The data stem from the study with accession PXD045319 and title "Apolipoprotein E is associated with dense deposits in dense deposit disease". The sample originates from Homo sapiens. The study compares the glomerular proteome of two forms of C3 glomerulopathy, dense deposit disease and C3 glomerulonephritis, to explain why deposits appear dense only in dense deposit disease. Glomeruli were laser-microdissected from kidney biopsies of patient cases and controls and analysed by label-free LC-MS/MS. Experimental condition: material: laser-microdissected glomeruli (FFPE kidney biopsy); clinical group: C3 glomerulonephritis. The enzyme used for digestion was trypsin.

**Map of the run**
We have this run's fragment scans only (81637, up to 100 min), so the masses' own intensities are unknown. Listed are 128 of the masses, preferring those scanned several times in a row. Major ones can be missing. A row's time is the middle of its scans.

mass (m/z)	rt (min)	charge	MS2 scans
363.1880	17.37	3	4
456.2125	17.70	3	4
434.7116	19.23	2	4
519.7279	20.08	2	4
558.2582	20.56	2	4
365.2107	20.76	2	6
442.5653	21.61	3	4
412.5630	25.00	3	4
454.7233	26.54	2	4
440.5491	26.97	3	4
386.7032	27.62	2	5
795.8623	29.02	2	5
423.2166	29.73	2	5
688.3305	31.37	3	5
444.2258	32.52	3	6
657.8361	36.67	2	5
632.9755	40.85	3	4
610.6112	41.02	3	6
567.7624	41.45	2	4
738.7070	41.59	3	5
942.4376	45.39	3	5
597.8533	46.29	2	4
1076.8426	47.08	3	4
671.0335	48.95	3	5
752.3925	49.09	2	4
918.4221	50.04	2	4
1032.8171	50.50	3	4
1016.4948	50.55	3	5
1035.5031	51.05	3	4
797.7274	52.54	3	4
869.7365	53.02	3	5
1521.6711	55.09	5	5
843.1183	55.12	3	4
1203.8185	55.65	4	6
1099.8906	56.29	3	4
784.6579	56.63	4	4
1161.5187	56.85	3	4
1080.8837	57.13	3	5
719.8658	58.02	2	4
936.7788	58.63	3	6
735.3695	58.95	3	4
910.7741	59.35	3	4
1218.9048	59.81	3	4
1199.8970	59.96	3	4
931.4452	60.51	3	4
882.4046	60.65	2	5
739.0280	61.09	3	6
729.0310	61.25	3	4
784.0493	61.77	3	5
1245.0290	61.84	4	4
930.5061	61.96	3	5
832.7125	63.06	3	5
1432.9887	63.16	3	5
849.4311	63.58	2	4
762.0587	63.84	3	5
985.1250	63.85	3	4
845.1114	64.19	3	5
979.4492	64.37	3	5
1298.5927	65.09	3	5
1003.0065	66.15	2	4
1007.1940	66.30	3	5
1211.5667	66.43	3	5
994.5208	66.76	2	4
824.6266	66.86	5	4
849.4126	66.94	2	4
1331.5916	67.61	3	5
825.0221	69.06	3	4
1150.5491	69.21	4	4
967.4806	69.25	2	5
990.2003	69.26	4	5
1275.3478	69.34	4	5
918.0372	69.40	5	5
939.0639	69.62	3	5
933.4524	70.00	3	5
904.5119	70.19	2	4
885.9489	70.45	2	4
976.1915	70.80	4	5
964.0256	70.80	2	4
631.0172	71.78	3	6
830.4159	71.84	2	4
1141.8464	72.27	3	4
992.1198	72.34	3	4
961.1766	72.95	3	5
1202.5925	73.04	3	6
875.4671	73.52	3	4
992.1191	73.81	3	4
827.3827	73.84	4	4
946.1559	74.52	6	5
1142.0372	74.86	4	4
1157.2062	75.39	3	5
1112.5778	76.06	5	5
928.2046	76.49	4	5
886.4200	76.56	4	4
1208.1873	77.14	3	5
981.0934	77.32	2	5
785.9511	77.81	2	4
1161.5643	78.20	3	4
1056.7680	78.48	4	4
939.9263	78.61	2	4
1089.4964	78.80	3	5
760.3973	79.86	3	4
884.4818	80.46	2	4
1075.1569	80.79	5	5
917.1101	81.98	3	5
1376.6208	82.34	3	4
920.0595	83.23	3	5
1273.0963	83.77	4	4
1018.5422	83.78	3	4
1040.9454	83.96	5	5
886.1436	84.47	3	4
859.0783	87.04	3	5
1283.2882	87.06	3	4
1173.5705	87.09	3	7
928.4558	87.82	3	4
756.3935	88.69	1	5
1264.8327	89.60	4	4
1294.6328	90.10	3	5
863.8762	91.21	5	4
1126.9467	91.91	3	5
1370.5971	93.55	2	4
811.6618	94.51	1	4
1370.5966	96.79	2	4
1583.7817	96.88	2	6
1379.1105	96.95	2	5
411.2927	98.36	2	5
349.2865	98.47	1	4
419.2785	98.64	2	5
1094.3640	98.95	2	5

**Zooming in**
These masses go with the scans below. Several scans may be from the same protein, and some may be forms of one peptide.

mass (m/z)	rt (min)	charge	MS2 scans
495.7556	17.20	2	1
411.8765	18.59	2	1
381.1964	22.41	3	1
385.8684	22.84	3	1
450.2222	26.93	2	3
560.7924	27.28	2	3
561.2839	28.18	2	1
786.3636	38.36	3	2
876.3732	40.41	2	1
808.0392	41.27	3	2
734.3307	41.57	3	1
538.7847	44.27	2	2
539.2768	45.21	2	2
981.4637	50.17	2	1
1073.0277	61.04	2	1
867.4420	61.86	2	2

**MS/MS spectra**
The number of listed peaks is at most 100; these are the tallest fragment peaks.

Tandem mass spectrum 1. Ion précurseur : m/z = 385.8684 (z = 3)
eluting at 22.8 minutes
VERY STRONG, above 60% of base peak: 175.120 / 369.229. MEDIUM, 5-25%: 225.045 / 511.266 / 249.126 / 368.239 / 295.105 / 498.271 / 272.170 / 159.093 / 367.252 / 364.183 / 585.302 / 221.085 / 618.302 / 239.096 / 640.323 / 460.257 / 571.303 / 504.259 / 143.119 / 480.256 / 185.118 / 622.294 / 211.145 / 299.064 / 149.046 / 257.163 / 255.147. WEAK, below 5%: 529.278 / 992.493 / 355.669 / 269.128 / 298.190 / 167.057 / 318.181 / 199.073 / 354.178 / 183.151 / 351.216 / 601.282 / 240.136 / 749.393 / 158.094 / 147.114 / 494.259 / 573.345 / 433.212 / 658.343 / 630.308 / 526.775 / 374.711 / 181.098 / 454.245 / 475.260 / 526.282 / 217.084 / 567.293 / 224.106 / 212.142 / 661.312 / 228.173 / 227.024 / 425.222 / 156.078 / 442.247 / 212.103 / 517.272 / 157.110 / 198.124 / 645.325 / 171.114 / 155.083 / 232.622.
Marked peaks:
y(1) +R	175.120
y(2) +P	272.170
y(3) +P	369.229
y(3)(2+)	185.118
y(4) +E	498.271
y(5) +S	585.302
b(2) +NK(+14.02)	257.163
b(4) +QW	571.303
b(5) +S	658.343
y(1)-H2O	157.110
y(1)-NH3	158.094
y(2)-NH3	255.147
y(3)-H2O	351.216
y(4)-H2O	480.256
y(5)-H2O	567.293
b(2)-NH3	240.136
b(5)-H2O	640.323
internal-SE-H2O	199.073
internal-SE	217.084
W immonium	159.093
Shortlist: {"NK(+14.02)QWSEPPR": "85%", "something else": "15%"}

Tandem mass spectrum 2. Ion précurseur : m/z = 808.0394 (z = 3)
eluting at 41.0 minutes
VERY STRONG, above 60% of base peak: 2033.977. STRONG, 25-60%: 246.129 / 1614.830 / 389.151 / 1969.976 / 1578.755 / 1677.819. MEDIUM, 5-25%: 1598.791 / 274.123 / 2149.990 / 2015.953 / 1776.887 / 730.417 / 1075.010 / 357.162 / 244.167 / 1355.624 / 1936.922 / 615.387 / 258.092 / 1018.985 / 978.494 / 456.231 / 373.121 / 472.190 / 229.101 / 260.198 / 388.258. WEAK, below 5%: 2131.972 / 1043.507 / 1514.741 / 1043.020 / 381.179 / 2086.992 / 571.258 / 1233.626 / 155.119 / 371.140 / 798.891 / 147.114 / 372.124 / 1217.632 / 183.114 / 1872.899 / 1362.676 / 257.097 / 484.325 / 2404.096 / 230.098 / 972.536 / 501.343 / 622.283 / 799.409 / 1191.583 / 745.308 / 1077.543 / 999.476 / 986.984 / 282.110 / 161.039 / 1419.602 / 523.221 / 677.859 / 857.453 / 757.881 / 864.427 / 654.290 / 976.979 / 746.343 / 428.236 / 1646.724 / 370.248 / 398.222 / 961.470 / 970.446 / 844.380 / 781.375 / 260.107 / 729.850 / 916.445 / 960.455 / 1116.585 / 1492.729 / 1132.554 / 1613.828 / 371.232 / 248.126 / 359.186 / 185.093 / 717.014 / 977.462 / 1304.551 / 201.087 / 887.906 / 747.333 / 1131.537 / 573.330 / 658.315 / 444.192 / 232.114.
Marked peaks:
y(1) +K	147.114
y(2) +L	260.198
y(3) +Q	388.258
y(4) +I	501.343
y(5) +N	615.387
y(6) +N(+0.98)	730.417
y(10)	1233.626
y(11) +E	1362.676
y(13) +SE	1578.755
y(14) +V	1677.819
y(15) +V	1776.887
y(16) +C(+57.02)	1936.922
y(17) +P	2033.977
y(18)(2+) +D	1075.010
y(19)(2+) +L	1131.537
b(2) +C(+57.02)L	274.123
b(3) +D	389.151
b(6) +PC(+57.02)V	745.308
b(7) +V	844.380
y(3)-H2O	370.248
y(3)-NH3	371.232
y(13)-NH3(2+)	781.375
y(14)-CH4SO	1613.828
y(16)-NH3(2+)	960.455
y(17)-CH4SO	1969.976
y(17)-H2O	2015.953
y(18)-NH3	2131.972
b(3)-H2O	371.140
a(2)	246.129
internal-PC(+57.02)-CO	230.098
internal-C(+57.02)V-CO	232.114
internal-PC(+57.02)	258.092
internal-C(+57.02)V	260.107
internal-PC(+57.02)V	357.162
internal-DPC(+57.02)	373.121
internal-PC(+57.02)VV	456.231
internal-DPC(+57.02)V	472.190
Shortlist: {"C(+57.02)LDPC(+57.02)VVSEENM(+15.99)NKN(+0.98)NIQLK": "95%"}

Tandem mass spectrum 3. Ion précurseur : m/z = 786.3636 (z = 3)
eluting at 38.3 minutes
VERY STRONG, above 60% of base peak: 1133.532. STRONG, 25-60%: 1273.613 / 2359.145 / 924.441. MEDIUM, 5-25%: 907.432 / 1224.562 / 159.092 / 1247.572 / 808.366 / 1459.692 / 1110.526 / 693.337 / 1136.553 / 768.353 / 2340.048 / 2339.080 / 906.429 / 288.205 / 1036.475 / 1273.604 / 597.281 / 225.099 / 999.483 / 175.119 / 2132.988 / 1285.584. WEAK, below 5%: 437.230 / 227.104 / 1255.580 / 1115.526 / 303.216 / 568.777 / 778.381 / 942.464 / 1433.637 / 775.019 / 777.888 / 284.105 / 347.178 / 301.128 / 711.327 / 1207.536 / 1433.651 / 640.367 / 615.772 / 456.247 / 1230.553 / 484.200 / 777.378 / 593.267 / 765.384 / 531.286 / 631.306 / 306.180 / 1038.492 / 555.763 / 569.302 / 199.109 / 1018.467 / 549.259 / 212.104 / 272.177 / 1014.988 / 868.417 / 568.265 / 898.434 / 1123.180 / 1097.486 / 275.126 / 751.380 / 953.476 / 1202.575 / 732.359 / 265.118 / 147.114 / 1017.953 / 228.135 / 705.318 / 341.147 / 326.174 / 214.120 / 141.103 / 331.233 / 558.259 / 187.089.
Marked peaks:
y(1) +R	175.119
y(2) +K	303.216
y(5) +C(+57.02)TE	693.337
y(6) +D	808.366
y(7) +V	907.432
y(8) +E	1036.475
y(9) +P	1133.532
y(10) +N	1247.572
y(11) +W	1433.651
y(17)	2132.988
b(2) +HS	225.099
b(4) +VC(+57.02)	484.200
b(5) +I	597.281
b(6) +N	711.327
b(7) +G	768.353
b(8) +K(+27.99)	924.441
b(9) +W	1110.526
b(9)(2+)	555.763
b(10) +N	1224.562
y(8)-H2O	1018.467
y(9)-H2O	1115.526
y(9)-H2O(2+)	558.259
y(10)-NH3	1230.553
y(10)-NH3(2+)	615.772
b(8)-H2O	906.429
b(10)-NH3	1207.536
b(12)-NH3	1433.637
internal-PE-CO	199.109
internal-NP	212.104
internal-GK(+27.99)	214.120
internal-PE	227.104
internal-IN	228.135
internal-WN	301.128
internal-PEV	326.174
internal-NPE	341.147
W immonium	159.092
Shortlist: {"HSVC(+57.02)INGK(+27.99)WNPEVDC(+57.02)TEKR": "90%"}

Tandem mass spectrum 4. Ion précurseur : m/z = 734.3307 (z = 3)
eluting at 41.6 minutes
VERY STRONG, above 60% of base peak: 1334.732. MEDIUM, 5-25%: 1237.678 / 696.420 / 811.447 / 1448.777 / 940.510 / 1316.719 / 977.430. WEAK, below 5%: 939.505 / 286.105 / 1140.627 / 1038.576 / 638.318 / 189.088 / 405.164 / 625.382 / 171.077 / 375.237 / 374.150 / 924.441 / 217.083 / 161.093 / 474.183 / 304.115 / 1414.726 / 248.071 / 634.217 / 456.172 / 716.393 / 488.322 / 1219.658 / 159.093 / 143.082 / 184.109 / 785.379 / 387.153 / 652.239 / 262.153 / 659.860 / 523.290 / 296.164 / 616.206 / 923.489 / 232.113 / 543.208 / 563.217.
Marked peaks:
y(8)	977.430
b(8)	924.441
W immonium	159.093
Shortlist: {"HSVC(+57.02)INGK(+27.99)WNPEVDC(+57.02)TEK": "25%", "HSVC(+57.02)INGKWNPEVDC(+57.02)TEK(+27.99)": "10%", "something else": "65%"}

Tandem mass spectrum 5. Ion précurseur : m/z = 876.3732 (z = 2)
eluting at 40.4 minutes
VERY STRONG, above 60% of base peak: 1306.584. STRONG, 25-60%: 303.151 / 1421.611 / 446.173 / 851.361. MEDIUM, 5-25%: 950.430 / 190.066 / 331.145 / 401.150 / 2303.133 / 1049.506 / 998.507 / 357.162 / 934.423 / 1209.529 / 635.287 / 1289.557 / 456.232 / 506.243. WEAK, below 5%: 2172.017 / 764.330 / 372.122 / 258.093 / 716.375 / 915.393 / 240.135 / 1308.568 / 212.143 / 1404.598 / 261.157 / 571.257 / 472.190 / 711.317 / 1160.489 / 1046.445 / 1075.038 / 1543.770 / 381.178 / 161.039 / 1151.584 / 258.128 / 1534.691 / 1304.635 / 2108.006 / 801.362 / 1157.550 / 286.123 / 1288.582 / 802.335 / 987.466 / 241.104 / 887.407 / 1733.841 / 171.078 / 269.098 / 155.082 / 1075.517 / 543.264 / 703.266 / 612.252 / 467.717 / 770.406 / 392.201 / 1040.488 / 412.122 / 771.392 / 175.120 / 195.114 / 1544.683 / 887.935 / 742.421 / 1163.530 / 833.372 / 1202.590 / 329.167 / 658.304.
Marked peaks:
y(2) +NK	261.157
y(3) +M	392.201
y(4) +N	506.243
y(5) +E	635.287
y(6) +E	764.330
y(7) +S	851.361
y(8) +V	950.430
y(9) +V	1049.506
y(10) +C(+57.02)	1209.529
y(11) +P	1306.584
y(12) +D	1421.611
y(12)(2+)	711.317
y(13) +L	1534.691
b(2) +(+57.02)-C(+57.02)L	331.145
b(3) +D	446.173
b(5) +PC(+57.02)	703.266
b(6) +V	802.335
y(11)-H2O	1288.582
y(11)-NH3	1289.557
y(12)-NH3	1404.598
a(1)	190.066
a(2)	303.151
internal-PC(+57.02)	258.093
internal-PC(+57.02)V	357.162
internal-PC(+57.02)VV	456.232
internal-DPC(+57.02)V	472.190
internal-PC(+57.02)VVS	543.264
Shortlist: {"(+57.02)-C(+57.02)LDPC(+57.02)VVSEENMNK": "70%", "something else": "30%"}

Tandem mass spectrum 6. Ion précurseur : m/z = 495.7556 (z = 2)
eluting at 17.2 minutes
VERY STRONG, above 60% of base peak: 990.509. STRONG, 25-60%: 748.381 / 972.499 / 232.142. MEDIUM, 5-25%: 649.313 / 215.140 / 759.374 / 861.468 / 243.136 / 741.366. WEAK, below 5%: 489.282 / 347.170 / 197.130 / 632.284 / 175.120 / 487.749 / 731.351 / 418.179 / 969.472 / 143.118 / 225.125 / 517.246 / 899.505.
Marked peaks:
y(1) +R	175.120
y(2) +G	232.142
y(3) +D	347.170
y(4) +K(+14.02)	489.282
y(5) +C(+57.02)	649.313
y(6) +V	748.381
y(7) +I	861.468
b(2) +EI	243.136
b(6)	759.374
y(5)-NH3	632.284
y(6)-NH3	731.351
b(2)-H2O	225.125
b(6)-H2O	741.366
a(2)	215.140
p	990.509
internal-C(+57.02)K(+14.02)D	418.179
internal-VC(+57.02)K(+14.02)D	517.246
Shortlist: {"EIVC(+57.02)K(+14.02)DGR": "90%"}

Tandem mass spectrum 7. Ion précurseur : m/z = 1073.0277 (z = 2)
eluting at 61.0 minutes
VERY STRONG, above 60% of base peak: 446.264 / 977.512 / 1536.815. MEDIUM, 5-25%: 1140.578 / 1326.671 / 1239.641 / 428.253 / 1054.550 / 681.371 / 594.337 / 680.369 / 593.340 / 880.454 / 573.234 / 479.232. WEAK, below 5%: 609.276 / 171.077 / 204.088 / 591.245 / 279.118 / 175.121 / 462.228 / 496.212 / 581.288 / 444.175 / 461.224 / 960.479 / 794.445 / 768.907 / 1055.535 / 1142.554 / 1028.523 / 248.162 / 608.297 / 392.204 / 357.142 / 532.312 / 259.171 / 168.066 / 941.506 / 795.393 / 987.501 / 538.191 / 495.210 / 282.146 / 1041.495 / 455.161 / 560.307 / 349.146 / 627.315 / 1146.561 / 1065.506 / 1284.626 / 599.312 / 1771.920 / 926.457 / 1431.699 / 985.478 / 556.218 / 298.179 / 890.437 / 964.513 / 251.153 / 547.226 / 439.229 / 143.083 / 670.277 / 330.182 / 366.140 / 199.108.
Marked peaks:
y(1) +R	175.121
y(3) +TY	439.229
y(8)	880.454
y(9) +P	977.512
y(10) +Y	1140.578
y(11) +V	1239.641
y(12) +S	1326.671
y(14) +PL	1536.815
y(14)(2+)	768.907
y(9)-NH3	960.479
b(4)-H2O	357.142
b(5)-H2O	444.175
b(6)-H2O	591.245
internal-PLS	298.179
internal-PLSVY	560.307
Shortlist: {"GDTTSFPLSVYPPGSTVTYR": "90%"}

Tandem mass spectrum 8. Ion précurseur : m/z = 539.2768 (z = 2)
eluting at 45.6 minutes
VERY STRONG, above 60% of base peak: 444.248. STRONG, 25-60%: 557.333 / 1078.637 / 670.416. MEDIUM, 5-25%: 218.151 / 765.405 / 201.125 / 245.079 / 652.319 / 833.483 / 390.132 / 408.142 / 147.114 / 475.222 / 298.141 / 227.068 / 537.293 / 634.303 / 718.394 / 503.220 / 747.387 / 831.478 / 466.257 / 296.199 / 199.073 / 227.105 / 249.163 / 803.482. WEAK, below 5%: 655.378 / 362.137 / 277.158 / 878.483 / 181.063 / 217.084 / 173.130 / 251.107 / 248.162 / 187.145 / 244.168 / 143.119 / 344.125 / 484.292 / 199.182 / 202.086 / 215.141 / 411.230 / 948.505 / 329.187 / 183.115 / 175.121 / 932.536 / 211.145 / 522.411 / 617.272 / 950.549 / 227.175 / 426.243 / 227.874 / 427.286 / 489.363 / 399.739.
Marked peaks:
y(1) +K	147.114
y(2) +A	218.151
y(4) +PE	444.248
y(5) +L	557.333
y(6) +L	670.416
y(7) +Y	833.483
y(8) +N(+0.98)	948.505
b(2) +EN(+0.98)	245.079
b(3) +Y	408.142
y(2)-NH3	201.125
y(3)-H2O	329.187
b(2)-H2O	227.068
b(3)-H2O	390.132
b(4)-H2O	503.220
a(2)	217.084
internal-LL-CO	199.182
internal-LP	211.145
internal-PE	227.105
internal-LL	227.175
internal-YL-CO	249.163
internal-YL	277.158
internal-PEA	298.141
internal-LPEA	411.230
Shortlist: {"EN(+0.98)YLLPEAK": "99%"}

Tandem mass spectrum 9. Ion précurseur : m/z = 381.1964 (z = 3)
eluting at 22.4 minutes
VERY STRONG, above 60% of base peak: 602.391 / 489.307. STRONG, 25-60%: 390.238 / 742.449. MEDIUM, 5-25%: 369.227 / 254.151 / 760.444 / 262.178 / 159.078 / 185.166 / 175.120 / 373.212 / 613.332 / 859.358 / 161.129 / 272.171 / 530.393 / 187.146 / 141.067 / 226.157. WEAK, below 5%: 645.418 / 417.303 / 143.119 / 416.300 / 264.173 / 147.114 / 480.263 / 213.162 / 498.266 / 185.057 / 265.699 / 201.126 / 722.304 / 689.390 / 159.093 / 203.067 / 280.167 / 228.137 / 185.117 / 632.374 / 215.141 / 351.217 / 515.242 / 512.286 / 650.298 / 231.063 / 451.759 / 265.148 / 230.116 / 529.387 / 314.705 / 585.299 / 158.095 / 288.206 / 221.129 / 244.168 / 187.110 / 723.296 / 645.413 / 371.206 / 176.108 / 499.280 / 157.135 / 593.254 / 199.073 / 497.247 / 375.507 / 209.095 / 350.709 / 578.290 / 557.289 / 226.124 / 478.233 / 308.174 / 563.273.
Against scan 1, this peptide measures about 14.02 Da lighter. The peaks in common include scan 1's y(1), y(2), y(3), y(3)(2+), y(4) and y(5). Moved by the same mass: scan 1's b(4) to 557.289.
Marked peaks:
y(1) +R	175.120
y(2) +P	272.171
y(3) +P	369.227
y(3)(2+)	185.117
y(4) +E	498.266
y(5) +S	585.299
b(3) +NKQ	371.206
b(4) +W	557.289
y(1)-NH3	158.095
y(3)-H2O	351.217
y(4)-H2O	480.263
b(2)-NH3	226.124
W immonium	159.093
Shortlist: {"NKQWSEPPR": "90%"}

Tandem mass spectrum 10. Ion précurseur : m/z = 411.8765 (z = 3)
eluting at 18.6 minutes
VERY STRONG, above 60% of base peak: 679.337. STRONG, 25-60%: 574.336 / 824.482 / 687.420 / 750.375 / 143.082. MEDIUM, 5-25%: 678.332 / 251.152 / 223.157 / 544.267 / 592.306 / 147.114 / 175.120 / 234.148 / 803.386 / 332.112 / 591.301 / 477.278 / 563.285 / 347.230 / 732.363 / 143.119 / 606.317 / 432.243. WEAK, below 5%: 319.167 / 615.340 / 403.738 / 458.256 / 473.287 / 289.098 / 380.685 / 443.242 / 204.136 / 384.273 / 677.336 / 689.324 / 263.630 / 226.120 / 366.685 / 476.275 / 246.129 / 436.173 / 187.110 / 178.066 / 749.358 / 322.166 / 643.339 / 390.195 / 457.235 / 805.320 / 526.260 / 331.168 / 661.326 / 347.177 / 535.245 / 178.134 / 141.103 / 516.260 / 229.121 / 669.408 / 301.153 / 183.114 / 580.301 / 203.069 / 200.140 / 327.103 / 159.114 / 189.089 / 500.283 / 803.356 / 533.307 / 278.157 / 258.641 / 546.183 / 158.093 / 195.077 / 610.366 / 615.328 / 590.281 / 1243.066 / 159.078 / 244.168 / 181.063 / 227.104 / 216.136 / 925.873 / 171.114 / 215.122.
Marked peaks:
y(1) +K	147.114
y(2) +G	204.136
y(4)(2+) +IN	216.136
y(5) +C(+57.02)	591.301
b(3) +YRH	457.235
b(3)(2+)	229.121
b(4) +S	544.267
b(5) +V	643.339
y(2)-NH3	187.110
y(3)-NH3	301.153
y(7)-NH3(2+)	380.685
b(4)-H2O	526.260
b(4)-H2O(2+)	263.630
a(5)	615.340
Shortlist: {"YRHSVC(+57.02)INGK": "90%"}

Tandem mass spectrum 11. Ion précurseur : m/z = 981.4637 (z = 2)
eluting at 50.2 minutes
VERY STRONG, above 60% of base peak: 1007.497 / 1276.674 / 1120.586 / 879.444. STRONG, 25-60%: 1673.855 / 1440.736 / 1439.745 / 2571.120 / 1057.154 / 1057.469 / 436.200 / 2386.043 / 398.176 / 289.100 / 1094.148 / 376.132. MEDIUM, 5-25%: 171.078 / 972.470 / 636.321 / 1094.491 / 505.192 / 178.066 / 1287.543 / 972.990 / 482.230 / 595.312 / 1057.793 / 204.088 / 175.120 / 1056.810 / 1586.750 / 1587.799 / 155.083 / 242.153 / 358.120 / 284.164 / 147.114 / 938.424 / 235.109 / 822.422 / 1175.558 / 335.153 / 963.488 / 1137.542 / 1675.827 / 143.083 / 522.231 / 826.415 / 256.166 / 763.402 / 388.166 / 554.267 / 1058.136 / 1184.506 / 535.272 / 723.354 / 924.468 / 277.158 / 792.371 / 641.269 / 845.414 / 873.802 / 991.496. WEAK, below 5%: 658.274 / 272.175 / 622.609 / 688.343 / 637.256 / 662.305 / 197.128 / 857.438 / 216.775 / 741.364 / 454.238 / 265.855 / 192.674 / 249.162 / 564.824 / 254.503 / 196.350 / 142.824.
Marked peaks:
y(1) +R	175.120
y(2) +C(+57.02)	335.153
y(3) +T	436.200
y(4) +V	535.272
y(5) +T	636.321
y(7) +SV	822.422
y(8) +G	879.444
y(9) +Q	1007.497
y(10) +L	1120.586
y(11) +K(+27.99)	1276.674
y(12) +Y	1439.745
y(14) +SF	1673.855
b(2) +C(+57.02)Q	289.100
b(3) +S	376.132
b(3)-H2O	358.120
b(4)-H2O	505.192
b(7)-NH3	938.424
p-H2O(2+)	972.470
internal-SF	235.109
internal-LQ	242.153
internal-SFY	398.176
internal-SFYK(+27.99)	554.267
y(12) isotope	1440.736
Shortlist: {"C(+57.02)QSFYK(+27.99)LQGSVTVTC(+57.02)R": "90%"}

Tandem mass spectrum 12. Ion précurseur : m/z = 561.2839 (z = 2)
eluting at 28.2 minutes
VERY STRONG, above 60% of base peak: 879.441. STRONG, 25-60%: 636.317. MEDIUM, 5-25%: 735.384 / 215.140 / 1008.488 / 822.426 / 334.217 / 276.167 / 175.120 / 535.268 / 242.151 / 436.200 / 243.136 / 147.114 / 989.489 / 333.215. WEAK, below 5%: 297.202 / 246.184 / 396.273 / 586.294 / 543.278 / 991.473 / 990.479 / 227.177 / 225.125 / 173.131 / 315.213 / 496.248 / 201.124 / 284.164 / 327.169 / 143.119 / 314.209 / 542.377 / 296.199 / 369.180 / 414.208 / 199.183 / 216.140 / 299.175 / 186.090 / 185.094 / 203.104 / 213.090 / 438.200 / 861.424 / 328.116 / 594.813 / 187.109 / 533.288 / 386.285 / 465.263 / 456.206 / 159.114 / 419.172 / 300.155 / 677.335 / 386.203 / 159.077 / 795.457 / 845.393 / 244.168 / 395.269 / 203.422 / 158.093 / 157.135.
Relative to scan 11, the neutral mass is about 840.36 Da lighter. Recurring here: that scan's y(1), y(3), y(4), y(5), y(7) and y(8).
Marked peaks:
y(1) +R	175.120
y(3) +TC(+57.02)	436.200
y(4) +V	535.268
y(5) +T	636.317
y(6) +V	735.384
y(7) +S	822.426
y(8) +G	879.441
y(9) +Q(+0.98)	1008.488
b(2) +LQ(+0.98)	243.136
b(3) +G	300.155
y(1)-NH3	158.093
y(3)-NH3	419.172
y(8)-H2O	861.424
y(9)-H2O	990.479
b(2)-H2O	225.125
b(4)-H2O	369.180
a(2)	215.140
internal-SV-CO	159.114
internal-VT-CO	173.131
internal-SV	187.109
internal-VT	201.124
Shortlist: {"LQ(+0.98)GSVTVTC(+57.02)R": "98%"}

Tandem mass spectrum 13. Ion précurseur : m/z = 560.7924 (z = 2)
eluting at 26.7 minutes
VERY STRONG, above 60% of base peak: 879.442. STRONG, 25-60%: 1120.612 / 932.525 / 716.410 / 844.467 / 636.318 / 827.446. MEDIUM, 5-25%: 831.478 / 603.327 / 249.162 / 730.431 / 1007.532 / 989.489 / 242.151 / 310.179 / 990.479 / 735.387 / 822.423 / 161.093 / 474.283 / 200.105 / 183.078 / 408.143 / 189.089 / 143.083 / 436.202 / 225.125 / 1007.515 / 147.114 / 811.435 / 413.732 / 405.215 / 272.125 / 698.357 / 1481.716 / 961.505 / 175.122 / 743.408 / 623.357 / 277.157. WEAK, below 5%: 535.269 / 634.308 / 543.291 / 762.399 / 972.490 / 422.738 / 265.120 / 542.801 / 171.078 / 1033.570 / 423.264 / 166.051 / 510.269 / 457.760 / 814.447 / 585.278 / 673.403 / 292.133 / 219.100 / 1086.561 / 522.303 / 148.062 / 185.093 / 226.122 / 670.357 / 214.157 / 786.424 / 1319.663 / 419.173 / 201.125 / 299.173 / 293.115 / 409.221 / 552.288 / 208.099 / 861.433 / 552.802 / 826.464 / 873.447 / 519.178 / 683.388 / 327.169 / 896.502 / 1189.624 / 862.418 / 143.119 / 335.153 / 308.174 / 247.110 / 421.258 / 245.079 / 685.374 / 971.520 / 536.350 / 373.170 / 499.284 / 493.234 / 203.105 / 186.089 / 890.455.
Compared with scan 12, the neutral mass is about 0.98 Da lighter. Recurring here: that scan's y(1), y(3), y(4), y(5), y(6), y(7) and y(8). Shifted by that mass: scan 12's b(2) to 242.151, b(3) to 299.173, y(9) to 1007.515.
Marked peaks:
y(1) +R	175.122
y(2) +C(+57.02)	335.153
y(3) +T	436.202
y(4) +V	535.269
y(5) +T	636.318
y(6) +V	735.387
y(7) +S	822.423
y(8) +G	879.442
y(9) +Q	1007.515
b(2) +LQ	242.151
b(3) +G	299.173
y(3)-NH3	419.173
y(8)-H2O	861.433
y(8)-NH3	862.418
y(9)-H2O	989.489
y(9)-NH3	990.479
b(2)-NH3	225.125
a(2)	214.157
p-NH3(2+)	552.288
Shortlist: {"LQGSVTVTC(+57.02)R": "99%"}

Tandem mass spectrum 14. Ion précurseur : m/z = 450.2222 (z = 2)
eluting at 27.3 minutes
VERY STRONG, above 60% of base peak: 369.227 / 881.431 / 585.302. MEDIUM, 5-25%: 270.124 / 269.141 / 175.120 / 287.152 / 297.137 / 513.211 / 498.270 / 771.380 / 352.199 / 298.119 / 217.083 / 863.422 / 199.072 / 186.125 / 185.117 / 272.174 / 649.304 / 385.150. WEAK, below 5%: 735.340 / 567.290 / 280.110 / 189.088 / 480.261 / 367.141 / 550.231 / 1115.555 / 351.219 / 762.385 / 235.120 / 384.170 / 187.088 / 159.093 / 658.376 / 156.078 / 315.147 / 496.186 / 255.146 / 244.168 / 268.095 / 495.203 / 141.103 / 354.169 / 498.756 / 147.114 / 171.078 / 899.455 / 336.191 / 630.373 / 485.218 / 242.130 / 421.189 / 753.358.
Relative to scan 9, the neutral mass is about 242.14 Da lighter. Recurring here: scan 9's y(1), y(2), y(3), y(4) and y(5). Moved by the same mass: scan 9's b(4) to 315.147 (b(2) here).
Marked peaks:
y(1) +R	175.120
y(2) +P	272.174
y(3) +P	369.227
y(4) +E	498.270
y(5) +S	585.302
y(6) +W	771.380
b(2) +QW	315.147
y(2)-NH3	255.146
y(3)-H2O	351.219
y(3)-NH3	352.199
y(4)-H2O	480.261
y(5)-H2O	567.290
b(2)-H2O	297.137
b(2)-NH3	298.119
b(3)-H2O	384.170
b(3)-NH3	385.150
b(4)-H2O	513.211
a(2)	287.152
internal-SE-CO	189.088
internal-SE-H2O	199.072
internal-SE	217.083
W immonium	159.093
Shortlist: {"QWSEPPR": "99%"}

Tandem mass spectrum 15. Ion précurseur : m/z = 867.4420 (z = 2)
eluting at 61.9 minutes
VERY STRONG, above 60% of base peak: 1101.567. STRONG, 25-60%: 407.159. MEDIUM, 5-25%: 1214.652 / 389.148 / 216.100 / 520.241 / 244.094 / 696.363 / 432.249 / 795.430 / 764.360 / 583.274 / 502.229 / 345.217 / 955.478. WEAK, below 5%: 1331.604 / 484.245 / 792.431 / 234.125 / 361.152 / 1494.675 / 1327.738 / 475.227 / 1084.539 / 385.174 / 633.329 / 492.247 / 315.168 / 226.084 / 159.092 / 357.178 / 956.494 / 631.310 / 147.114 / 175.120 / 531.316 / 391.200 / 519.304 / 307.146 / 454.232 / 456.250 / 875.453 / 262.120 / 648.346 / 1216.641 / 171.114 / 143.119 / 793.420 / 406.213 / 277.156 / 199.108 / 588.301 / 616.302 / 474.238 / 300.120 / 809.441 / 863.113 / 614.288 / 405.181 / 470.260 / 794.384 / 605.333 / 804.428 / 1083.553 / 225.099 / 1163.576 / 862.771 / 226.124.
Marked peaks:
y(1) +K	147.114
y(2) +C(+57.02)	307.146
y(3) +V	406.213
y(4) +I	519.304
y(5) +E	648.346
y(6) +K(+27.99)	804.428
y(9) +PEA	1101.567
y(10) +L	1214.652
y(11) +L	1327.738
b(2) +EN	244.094
b(3) +Y	407.159
b(4) +L	520.241
b(5) +L	633.329
y(5)-NH3	631.310
y(9)-H2O	1083.553
y(9)-NH3	1084.539
b(2)-H2O	226.084
b(3)-H2O	389.148
b(4)-H2O	502.229
b(5)-NH3	616.302
a(2)	216.100
a(4)	492.247
a(5)	605.333
internal-YL	277.156
internal-EAK(+27.99)	357.178
internal-NYL	391.200
internal-PEAK(+27.99)	454.232
internal-AK(+27.99)EI	470.260
internal-PEAK(+27.99)E	583.274
internal-PEAK(+27.99)EI	696.363
Shortlist: {"ENYLLPEAK(+27.99)EIVC(+57.02)K": "90%"}

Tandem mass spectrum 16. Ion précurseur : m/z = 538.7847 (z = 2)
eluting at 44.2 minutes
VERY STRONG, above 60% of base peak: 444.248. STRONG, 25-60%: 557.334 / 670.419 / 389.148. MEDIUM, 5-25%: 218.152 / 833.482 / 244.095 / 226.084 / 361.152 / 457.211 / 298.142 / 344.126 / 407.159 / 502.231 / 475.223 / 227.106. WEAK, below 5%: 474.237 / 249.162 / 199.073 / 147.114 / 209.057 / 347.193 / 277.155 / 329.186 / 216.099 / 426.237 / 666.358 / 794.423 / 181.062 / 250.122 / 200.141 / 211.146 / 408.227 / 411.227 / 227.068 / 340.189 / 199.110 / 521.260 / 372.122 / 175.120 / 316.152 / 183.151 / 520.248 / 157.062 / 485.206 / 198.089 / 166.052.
Relative to scan 8, the neutral mass is about 0.98 Da lighter. Recurring here: scan 8's y(1), y(2), y(4), y(5), y(6) and y(7). Shifted by that mass: that scan's b(2) to 244.095, b(3) to 407.159.
Marked peaks:
y(1) +K	147.114
y(2) +A	218.152
y(3) +E	347.193
y(4) +P	444.248
y(5) +L	557.334
y(6) +L	670.419
y(7) +Y	833.482
b(2) +EN	244.095
b(3) +Y	407.159
b(4) +L	520.248
y(2)-H2O	200.141
y(3)-H2O	329.186
y(4)-H2O	426.237
b(2)-H2O	226.084
b(2)-NH3	227.068
b(3)-H2O	389.148
b(4)-H2O	502.231
a(2)	216.099
internal-LP-CO	183.151
internal-PE-CO	199.110
internal-LP	211.146
internal-PE	227.106
internal-YL-CO	249.162
internal-YL	277.155
internal-PEA	298.142
internal-LPE	340.189
internal-LPEA	411.227
Shortlist: {"ENYLLPEAK": "99%"}

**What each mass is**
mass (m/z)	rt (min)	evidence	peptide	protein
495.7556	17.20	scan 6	EIVC(+57.02)K(+14.02)DGR	CFHR5
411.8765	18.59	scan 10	YRHSVC(+57.02)INGK	CFHR5
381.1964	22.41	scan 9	NKQWSEPPR	CFHR5
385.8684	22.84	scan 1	NK(+14.02)QWSEPPR	CFHR5
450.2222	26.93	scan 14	QWSEPPR	CFHR5
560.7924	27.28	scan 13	LQGSVTVTC(+57.02)R	CFHR5
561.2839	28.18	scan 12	LQ(+0.98)GSVTVTC(+57.02)R	CFHR5
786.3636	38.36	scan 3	HSVC(+57.02)INGK(+27.99)WNPEVDC(+57.02)TEKR	CFHR5
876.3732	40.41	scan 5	(+57.02)-C(+57.02)LDPC(+57.02)VVSEENMNK (uncertain)	CFHR5, if the peptide is right
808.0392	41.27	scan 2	C(+57.02)LDPC(+57.02)VVSEENM(+15.99)NKN(+0.98)NIQLK	CFHR5
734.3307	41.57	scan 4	HSVC(+57.02)INGK(+27.99)WNPEVDC(+57.02)TEK (only a guess)	CFHR5, if the peptide is right
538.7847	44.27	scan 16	ENYLLPEAK	CFHR5
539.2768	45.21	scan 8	EN(+0.98)YLLPEAK	CFHR5
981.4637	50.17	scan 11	C(+57.02)QSFYK(+27.99)LQGSVTVTC(+57.02)R	CFHR5
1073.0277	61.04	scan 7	GDTTSFPLSVYPPGSTVTYR	CFHR5
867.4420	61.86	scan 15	ENYLLPEAK(+27.99)EIVC(+57.02)K	CFHR5

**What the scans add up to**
- Scans 1, 2, 3, 6, 7, 8, 9, 10, 11, 12, 13, 14, 15 and 16: 11 peptides of Complement factor H-related protein 5 (CFHR5, Q9BXR6). These scans cover residues 365-385, 419-435 and 458-522 of its 569 residues. Scans 4 and 5 may belong here too.